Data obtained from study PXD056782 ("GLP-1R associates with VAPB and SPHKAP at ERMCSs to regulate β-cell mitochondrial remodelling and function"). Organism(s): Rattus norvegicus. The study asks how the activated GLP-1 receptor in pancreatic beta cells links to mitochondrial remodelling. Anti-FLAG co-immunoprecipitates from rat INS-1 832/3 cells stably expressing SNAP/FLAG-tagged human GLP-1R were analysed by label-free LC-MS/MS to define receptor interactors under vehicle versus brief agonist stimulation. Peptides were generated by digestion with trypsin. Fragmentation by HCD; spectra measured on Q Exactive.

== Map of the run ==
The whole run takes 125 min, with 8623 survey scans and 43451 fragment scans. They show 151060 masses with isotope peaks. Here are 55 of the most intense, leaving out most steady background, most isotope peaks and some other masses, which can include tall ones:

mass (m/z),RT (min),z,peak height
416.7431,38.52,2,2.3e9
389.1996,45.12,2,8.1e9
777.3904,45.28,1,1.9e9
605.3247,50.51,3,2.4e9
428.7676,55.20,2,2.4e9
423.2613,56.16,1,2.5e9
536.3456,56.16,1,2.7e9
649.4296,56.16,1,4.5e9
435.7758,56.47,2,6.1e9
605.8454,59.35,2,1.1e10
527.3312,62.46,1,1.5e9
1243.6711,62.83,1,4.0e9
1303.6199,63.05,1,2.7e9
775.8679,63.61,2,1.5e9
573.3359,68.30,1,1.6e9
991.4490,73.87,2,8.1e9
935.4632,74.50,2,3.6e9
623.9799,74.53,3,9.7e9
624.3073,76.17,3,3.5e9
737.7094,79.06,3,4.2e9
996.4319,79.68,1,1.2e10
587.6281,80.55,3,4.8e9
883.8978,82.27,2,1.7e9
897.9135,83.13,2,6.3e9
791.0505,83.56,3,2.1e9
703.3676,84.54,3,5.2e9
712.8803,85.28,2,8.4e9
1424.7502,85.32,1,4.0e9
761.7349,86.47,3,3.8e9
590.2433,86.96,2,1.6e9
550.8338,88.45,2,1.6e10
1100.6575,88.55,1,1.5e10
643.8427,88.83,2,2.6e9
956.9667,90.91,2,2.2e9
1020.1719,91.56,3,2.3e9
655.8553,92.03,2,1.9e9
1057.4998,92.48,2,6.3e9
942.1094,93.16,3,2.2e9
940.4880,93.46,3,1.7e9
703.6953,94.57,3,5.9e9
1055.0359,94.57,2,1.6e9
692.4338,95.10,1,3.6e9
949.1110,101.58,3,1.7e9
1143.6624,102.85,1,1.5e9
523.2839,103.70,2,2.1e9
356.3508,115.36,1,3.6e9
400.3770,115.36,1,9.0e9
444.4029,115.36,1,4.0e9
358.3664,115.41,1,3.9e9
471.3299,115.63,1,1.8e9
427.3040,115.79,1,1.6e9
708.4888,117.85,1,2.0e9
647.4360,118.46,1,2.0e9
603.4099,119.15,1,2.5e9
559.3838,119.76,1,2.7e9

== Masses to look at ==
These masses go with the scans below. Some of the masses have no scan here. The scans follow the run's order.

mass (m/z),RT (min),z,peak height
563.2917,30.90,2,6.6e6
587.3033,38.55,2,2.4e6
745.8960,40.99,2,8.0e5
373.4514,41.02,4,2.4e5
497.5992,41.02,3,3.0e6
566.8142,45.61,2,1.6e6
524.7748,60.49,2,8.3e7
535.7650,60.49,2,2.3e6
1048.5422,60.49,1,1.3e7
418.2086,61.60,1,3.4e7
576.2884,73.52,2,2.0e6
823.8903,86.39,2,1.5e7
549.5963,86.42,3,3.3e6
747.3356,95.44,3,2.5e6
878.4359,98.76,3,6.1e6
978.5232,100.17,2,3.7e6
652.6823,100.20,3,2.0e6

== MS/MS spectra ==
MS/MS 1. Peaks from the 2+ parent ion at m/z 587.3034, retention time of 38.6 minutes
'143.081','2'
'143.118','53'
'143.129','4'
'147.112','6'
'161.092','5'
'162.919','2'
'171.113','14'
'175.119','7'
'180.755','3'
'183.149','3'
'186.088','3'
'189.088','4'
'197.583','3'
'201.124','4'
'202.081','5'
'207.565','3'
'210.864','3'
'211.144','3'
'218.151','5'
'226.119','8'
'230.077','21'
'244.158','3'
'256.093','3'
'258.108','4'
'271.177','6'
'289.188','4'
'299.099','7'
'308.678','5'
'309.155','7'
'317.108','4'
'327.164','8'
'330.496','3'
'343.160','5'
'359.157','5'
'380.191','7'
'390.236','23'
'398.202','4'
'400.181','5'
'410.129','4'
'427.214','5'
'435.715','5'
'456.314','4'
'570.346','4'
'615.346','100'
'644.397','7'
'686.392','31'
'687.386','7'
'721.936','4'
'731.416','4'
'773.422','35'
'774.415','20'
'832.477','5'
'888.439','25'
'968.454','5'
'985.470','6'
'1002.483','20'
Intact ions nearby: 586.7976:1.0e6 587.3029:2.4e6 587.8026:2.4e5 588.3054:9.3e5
Top hit: GLNDSAPQTAAK picked at isotope +1 (confident, 99%)
Interpreted peaks:
* 147.11 = y1
* 218.15 = y2
* 289.19 = y3
* 390.24 = y4
* 615.35 = y6
* 686.39 = y7
* 773.42 = y8
* 888.44 = y9
* 1002.48 = y10
* 171.11 = b2
* 400.18 = b4
* 201.12 = y2-NH3
* 271.18 = y3-H2O
* 435.72 = y9-H2O 2+
* 985.47 = y10-NH3
* 143.12 = a2
* 143.08 = int(AA)
* 202.08 = int(ND-CO)
* 226.12 = int(PQ)
* 230.08 = int(ND)
* 299.10 = int(NDS-H2O)
* 309.16 = int(PQT-H2O)
* 317.11 = int(NDS)
* 327.16 = int(PQT)
* 343.16 = int(LND)
* 398.20 = int(APQT)

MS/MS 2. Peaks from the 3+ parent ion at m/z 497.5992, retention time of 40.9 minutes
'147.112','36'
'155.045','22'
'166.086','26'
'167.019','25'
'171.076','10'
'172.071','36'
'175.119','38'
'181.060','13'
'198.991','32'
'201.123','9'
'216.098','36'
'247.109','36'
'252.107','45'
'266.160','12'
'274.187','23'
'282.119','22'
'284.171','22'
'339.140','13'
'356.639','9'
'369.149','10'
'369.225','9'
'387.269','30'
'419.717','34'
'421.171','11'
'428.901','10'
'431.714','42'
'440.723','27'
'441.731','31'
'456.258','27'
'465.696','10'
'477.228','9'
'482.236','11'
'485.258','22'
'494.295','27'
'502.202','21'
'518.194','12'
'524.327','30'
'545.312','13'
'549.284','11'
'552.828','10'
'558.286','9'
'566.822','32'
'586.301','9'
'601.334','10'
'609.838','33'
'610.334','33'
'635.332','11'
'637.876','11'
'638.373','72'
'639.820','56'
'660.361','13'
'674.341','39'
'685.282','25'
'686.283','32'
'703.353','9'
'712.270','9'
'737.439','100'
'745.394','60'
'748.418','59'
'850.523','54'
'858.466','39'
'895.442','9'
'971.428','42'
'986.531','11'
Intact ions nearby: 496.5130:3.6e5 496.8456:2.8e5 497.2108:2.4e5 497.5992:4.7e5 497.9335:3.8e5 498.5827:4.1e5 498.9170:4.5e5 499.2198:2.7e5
Top hit: GNTSGSHIVNHLVR (confident, 99%)
Interpreted peaks:
* 175.12 = y1
* 274.19 = y2
* 387.27 = y3
* 524.33 = y4
* 638.37 = y5
* 737.44 = y6
* 369.23 = y6 2+
* 850.52 = y7
* 494.30 = y8 2+
* 609.84 = y11 2+
* 660.36 = y12 2+
* 172.07 = b2
* 155.05 = b2-NH3
* 282.12 = int(GSH)
* 369.15 = int(SGSH)

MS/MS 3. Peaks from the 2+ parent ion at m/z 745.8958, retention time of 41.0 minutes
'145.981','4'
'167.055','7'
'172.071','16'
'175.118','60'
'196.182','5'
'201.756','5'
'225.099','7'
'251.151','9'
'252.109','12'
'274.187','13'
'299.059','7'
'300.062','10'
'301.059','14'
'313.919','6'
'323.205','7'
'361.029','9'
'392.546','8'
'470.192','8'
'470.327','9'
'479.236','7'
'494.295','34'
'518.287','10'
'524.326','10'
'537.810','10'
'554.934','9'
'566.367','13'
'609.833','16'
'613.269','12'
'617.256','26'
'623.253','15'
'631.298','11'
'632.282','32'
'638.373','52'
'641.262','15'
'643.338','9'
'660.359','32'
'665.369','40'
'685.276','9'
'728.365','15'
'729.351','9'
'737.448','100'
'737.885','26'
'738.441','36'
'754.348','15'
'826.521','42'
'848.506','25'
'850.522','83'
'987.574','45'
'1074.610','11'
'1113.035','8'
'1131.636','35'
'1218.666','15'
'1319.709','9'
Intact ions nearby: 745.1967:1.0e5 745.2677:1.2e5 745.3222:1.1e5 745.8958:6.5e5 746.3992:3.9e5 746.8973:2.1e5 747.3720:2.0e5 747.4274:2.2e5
Same neutral mass as scan 2, in a different charge state and at about the same time. The peaks in common include scan 2's y2, y4, y5, y6, y7, y8 2+, y11 2+ and y12 2+.
Top hit: GNTSGSHIVNHLVR (confident, 99%)
Interpreted peaks:
* 175.12 = y1
* 274.19 = y2
* 524.33 = y4
* 638.37 = y5
* 737.45 = y6
* 850.52 = y7
* 987.57 = y8
* 494.30 = y8 2+
* 1074.61 = y9
* 537.81 = y9 2+
* 1131.64 = y10
* 1218.67 = y11
* 609.83 = y11 2+
* 1319.71 = y12
* 660.36 = y12 2+
* 172.07 = b2
* 641.26 = b7
* 754.35 = b8
* 623.25 = b7-H2O
* 613.27 = a7
* 225.10 = int(SH)
* 251.15 = int(HI)
* 252.11 = int(NH)

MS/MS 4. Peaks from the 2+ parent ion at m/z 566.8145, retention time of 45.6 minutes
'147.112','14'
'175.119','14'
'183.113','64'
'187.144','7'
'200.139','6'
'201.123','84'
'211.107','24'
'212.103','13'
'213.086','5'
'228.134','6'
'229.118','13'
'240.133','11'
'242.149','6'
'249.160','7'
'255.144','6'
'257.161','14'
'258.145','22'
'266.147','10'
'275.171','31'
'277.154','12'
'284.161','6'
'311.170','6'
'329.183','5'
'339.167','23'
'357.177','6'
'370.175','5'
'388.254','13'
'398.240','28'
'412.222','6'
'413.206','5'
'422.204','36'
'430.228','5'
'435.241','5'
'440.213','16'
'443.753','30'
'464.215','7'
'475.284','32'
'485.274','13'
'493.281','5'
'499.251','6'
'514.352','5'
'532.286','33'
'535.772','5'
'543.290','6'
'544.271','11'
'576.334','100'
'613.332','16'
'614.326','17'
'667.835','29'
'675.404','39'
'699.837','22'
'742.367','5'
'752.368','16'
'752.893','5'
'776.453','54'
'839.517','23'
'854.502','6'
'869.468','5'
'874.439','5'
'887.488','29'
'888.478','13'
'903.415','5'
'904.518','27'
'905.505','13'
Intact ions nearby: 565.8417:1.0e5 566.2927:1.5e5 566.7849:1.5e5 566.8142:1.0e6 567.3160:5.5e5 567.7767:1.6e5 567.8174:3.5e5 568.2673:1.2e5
Top hit: EVQTVTSIQK (confident, 99%)
Interpreted peaks:
* 147.11 = y1
* 275.17 = y2
* 388.25 = y3
* 475.28 = y4
* 576.33 = y5
* 675.40 = y6
* 776.45 = y7
* 904.52 = y8
* 229.12 = b2
* 357.18 = b3
* 257.16 = y2-H2O
* 258.15 = y2-NH3
* 887.49 = y8-NH3
* 443.75 = y8-H2O 2+
* 493.28 = y9-H2O 2+
* 211.11 = b2-H2O
* 339.17 = b3-H2O
* 440.21 = b4-H2O
* 201.12 = a2
* 329.18 = a3
* 200.14 = int(VQ-CO)
* 228.13 = int(VQ)
* 242.15 = int(IQ)
* 430.23 = int(QTVT)

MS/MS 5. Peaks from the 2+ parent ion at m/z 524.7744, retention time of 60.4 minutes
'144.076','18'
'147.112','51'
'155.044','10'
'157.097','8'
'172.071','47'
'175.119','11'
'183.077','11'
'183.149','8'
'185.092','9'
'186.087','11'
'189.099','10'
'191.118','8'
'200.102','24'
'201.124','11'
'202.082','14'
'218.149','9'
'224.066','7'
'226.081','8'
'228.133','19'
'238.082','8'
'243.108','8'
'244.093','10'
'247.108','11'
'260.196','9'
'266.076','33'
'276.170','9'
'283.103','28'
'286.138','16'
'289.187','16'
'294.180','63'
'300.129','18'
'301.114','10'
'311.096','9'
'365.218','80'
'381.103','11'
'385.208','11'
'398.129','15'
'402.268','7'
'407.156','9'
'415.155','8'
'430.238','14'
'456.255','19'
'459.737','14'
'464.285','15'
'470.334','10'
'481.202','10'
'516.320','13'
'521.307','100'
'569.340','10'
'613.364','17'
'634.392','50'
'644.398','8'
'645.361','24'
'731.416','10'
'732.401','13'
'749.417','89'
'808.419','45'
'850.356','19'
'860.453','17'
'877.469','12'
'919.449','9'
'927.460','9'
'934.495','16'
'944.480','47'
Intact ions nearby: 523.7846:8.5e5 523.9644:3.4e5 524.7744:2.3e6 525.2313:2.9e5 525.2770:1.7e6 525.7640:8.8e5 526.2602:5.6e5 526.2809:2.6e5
Top hit: NGQDLGVAFK (confident, 99%)
Interpreted peaks:
* 147.11 = y1
* 294.18 = y2
* 365.22 = y3
* 464.29 = y4
* 521.31 = y5
* 634.39 = y6
* 749.42 = y7
* 877.47 = y8
* 934.50 = y9
* 172.07 = b2
* 300.13 = b3
* 415.16 = b4
* 276.17 = y2-H2O
* 860.45 = y8-NH3
* 430.24 = y8-H2O 2+
* 155.04 = b2-NH3
* 283.10 = b3-NH3
* 398.13 = b4-NH3
* 144.08 = a2
* 157.10 = int(GV)
* 186.09 = int(GQ)
* 228.13 = int(GVA)
* 244.09 = int(QD)
* 286.14 = int(DLG)
* 301.11 = int(GQD)
* 385.21 = int(DLGV)

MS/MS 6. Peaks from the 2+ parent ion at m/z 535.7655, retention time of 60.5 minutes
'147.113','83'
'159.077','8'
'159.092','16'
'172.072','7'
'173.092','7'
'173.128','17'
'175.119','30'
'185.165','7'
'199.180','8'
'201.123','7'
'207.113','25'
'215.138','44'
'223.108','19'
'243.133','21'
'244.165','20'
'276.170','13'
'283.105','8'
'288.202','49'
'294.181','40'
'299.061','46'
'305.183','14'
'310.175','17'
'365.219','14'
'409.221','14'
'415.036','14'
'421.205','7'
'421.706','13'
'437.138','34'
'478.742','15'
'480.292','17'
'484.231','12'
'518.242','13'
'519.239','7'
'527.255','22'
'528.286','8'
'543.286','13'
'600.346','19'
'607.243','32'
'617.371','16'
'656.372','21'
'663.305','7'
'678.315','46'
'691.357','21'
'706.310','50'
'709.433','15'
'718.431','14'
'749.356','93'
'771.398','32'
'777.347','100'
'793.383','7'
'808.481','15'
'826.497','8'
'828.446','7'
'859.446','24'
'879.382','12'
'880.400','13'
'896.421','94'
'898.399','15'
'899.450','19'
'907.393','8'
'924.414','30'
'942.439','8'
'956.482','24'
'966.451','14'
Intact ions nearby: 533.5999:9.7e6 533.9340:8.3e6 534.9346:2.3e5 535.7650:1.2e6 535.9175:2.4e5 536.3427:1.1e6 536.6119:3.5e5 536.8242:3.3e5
Relative to scan 5, the neutral mass is about 21.98 Da heavier. Shared peaks include that scan's b2, y1, y2 and y3. Shifted by that mass: that scan's b4 to 437.14, y7 to 771.40, y8 to 899.45, y9 to 956.48.
Top hit: NGQDLGVAFK + a sodium ion in place of a proton (+21.982 Da) (site open) (probable, 90%)
Interpreted peaks:
* 147.11 = y1
* 294.18 = y2
* 365.22 = y3
* 771.40 = y7
* 899.45 = y8
* 956.48 = y9
* 478.74 = y9 2+
* 172.07 = b2
* 437.14 = b4
* 607.24 = b6
* 706.31 = b7
* 777.35 = b8
* 924.41 = b9
* 276.17 = y2-H2O
* 617.37 = y6-NH3
* 283.11 = b3-NH3
* 907.39 = b9-NH3
* 678.32 = a7
* 749.36 = a8
* 896.42 = a9
* 527.26 = precursor-NH3 2+

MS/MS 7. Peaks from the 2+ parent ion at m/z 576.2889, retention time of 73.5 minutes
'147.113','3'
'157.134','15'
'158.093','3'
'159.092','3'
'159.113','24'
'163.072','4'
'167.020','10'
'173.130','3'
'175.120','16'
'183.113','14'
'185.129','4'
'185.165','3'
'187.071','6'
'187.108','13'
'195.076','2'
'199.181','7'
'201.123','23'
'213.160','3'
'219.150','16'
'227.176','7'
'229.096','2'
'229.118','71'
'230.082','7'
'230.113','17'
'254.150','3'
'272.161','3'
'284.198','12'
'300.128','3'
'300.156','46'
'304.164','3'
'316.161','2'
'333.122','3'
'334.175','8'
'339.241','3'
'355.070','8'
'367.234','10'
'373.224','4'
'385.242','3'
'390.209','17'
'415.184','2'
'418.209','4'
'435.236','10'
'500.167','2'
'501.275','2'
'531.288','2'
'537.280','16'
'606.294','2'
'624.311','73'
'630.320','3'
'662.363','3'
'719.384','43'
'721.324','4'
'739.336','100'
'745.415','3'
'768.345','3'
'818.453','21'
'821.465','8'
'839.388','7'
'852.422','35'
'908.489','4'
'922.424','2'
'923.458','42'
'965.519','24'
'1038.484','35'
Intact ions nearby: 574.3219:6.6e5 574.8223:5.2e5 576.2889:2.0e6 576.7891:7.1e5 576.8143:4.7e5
Top hit: LDALDSFGSAR (confident, 99%)
Interpreted peaks:
* 175.12 = y1
* 390.21 = y4
* 537.28 = y5
* 624.31 = y6
* 739.34 = y7
* 852.42 = y8
* 923.46 = y9
* 1038.48 = y10
* 229.12 = b2
* 300.16 = b3
* 158.09 = y1-NH3
* 316.16 = y3-NH3
* 606.29 = y6-H2O
* 721.32 = y7-H2O
* 201.12 = a2
* 272.16 = a3
* 157.13 = int(AL-CO)
* 185.13 = int(AL)
* 187.07 = int(DA)
* 415.18 = int(DALD)

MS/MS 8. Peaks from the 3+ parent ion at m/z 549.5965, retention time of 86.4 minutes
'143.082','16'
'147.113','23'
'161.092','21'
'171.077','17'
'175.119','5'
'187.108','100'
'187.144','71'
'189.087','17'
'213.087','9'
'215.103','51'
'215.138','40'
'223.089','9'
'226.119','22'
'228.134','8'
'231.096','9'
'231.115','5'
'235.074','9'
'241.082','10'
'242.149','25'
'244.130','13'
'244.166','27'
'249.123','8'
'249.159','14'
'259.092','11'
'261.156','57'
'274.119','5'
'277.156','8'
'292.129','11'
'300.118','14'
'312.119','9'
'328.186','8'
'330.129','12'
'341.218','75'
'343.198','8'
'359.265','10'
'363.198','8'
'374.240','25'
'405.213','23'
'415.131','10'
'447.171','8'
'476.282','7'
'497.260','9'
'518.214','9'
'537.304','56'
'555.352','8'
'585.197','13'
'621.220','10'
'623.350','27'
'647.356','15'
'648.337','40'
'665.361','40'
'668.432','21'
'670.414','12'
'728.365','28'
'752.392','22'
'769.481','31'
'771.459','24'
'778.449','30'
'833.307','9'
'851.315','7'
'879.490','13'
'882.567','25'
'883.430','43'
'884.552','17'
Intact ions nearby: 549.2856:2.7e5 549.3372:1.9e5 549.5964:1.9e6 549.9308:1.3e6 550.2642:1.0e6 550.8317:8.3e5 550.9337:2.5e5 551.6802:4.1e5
Top hit: STEEACFTLQYLNK (confident, 99%)
Interpreted peaks:
* 147.11 = y1
* 261.16 = y2
* 374.24 = y3
* 537.30 = y4
* 665.36 = y5
* 778.45 = y6
* 879.49 = y7
* 189.09 = b2
* 447.17 = b4
* 518.21 = b5
* 621.22 = b6
* 244.13 = y2-NH3
* 648.34 = y5-NH3
* 171.08 = b2-H2O
* 300.12 = b3-H2O
* 161.09 = a2
* 312.12 = int(EEA-H2O)
* 330.13 = int(EEA)
* 343.20 = int(TLQ)
* 405.21 = int(LQY)

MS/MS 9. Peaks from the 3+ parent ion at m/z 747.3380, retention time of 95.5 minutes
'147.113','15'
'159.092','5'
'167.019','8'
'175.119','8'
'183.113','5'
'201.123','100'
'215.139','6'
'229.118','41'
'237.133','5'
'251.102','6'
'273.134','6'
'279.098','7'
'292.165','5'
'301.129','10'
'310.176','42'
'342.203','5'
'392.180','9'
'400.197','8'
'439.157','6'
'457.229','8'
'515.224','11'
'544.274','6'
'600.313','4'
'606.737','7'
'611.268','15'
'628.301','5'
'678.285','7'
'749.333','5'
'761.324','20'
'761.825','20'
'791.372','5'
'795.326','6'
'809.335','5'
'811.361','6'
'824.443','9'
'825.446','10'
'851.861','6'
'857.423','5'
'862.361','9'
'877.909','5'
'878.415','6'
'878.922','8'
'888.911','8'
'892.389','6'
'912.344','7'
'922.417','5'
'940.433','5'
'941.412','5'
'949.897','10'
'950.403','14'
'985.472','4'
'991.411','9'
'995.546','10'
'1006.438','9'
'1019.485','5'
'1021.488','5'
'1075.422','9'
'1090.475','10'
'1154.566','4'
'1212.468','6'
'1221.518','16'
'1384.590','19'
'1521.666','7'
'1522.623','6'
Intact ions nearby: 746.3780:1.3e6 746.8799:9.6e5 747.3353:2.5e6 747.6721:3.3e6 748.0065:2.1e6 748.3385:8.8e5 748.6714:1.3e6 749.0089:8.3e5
Top hit: DLIDYVHYMVENHGEDYK (confident, 99%)
Interpreted peaks:
* 147.11 = y1
* 310.18 = y2
* 611.27 = y5
* 862.36 = y7
* 991.41 = y8
* 1090.48 = y9
* 1221.52 = y10
* 1384.59 = y11
* 1521.67 = y12
* 761.32 = y12 2+
* 892.39 = y14 2+
* 949.90 = y15 2+
* 1006.44 = y16 2+
* 229.12 = b2
* 342.20 = b3
* 457.23 = b4
* 1019.49 = b8
* 292.17 = y2-H2O
* 201.12 = a2
* 237.13 = int(VH)
* 251.10 = int(DY-CO)
* 273.13 = int(HY-CO)
* 279.10 = int(DY)
* 301.13 = int(HY)
* 392.18 = int(IDY)
* 400.20 = int(YVH)
* 439.16 = int(HGED)
* 515.22 = int(DYVH)
* 761.83 = y12 2+ iso1
* 950.40 = y15 2+ iso1

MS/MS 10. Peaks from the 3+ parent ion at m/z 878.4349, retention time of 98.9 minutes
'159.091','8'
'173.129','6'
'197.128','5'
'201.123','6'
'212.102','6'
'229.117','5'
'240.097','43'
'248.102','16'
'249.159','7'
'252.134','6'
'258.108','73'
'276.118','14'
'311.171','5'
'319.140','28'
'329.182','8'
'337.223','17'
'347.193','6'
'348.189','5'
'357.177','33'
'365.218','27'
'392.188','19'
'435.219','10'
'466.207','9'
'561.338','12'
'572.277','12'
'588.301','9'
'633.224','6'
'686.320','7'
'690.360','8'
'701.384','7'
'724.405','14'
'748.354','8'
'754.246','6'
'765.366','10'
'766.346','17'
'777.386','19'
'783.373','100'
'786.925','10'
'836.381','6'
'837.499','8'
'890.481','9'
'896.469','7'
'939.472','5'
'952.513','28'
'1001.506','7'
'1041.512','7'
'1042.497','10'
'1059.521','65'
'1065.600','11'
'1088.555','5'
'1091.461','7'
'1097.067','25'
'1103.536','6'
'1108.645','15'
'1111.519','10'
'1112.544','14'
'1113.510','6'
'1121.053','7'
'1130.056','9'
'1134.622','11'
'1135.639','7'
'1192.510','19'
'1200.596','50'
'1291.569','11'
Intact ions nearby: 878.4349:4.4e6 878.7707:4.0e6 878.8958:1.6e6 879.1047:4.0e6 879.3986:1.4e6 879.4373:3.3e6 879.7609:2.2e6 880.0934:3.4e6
Top hit: none found

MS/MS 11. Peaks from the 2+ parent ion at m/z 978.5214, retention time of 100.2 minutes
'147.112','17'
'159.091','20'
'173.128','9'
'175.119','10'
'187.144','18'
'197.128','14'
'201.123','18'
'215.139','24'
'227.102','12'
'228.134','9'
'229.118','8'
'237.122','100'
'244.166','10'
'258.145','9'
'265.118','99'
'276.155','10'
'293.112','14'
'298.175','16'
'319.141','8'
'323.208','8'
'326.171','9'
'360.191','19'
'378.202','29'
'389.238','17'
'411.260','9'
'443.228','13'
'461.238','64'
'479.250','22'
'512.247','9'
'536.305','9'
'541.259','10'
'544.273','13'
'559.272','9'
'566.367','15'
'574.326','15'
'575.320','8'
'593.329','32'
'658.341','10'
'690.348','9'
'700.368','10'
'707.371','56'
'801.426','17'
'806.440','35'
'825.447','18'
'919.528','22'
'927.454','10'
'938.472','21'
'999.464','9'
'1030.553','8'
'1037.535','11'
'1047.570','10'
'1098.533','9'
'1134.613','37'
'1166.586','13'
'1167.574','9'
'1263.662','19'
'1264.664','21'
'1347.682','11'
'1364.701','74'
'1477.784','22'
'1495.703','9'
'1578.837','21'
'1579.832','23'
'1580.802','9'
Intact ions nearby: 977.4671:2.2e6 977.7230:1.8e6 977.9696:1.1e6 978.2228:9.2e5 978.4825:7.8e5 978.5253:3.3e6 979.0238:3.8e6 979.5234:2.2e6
Top hit: TYLTITESQLVNGFLEK (confident, 99%)
Interpreted peaks:
* 147.11 = y1
* 276.16 = y2
* 389.24 = y3
* 536.31 = y4
* 593.33 = y5
* 707.37 = y6
* 806.44 = y7
* 919.53 = y8
* 1134.61 = y10
* 1263.66 = y11
* 1364.70 = y12
* 1477.78 = y13
* 1578.84 = y14
* 265.12 = b2
* 378.20 = b3
* 479.25 = b4
* 258.15 = y2-H2O
* 575.32 = y5-H2O
* 690.35 = y6-NH3
* 1030.55 = y9-NH3
* 1347.68 = y12-NH3
* 360.19 = b3-H2O
* 461.24 = b4-H2O
* 574.33 = b5-H2O
* 237.12 = a2
* 187.14 = int(LT-CO)
* 197.13 = int(LT-H2O)
* 215.14 = int(LT)
* 319.14 = int(NGF)
* 1264.66 = y11 iso1
* 1579.83 = y14 iso1

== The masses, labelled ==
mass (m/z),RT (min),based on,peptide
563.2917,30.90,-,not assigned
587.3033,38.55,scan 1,GLNDSAPQTAAK picked at isotope +1
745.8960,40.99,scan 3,GNTSGSHIVNHLVR
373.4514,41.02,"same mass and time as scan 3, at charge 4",GNTSGSHIVNHLVR
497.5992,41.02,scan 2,GNTSGSHIVNHLVR
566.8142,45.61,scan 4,EVQTVTSIQK
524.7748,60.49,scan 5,NGQDLGVAFK
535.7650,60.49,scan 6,NGQDLGVAFK + a sodium ion in place of a proton (+21.982 Da) (site open)
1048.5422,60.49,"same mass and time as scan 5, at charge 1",NGQDLGVAFK
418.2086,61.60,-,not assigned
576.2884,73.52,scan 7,LDALDSFGSAR
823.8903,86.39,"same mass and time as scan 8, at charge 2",STEEACFTLQYLNK
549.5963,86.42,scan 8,STEEACFTLQYLNK
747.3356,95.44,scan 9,DLIDYVHYMVENHGEDYK
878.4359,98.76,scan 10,not assigned
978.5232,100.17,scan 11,TYLTITESQLVNGFLEK
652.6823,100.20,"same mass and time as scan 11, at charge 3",TYLTITESQLVNGFLEK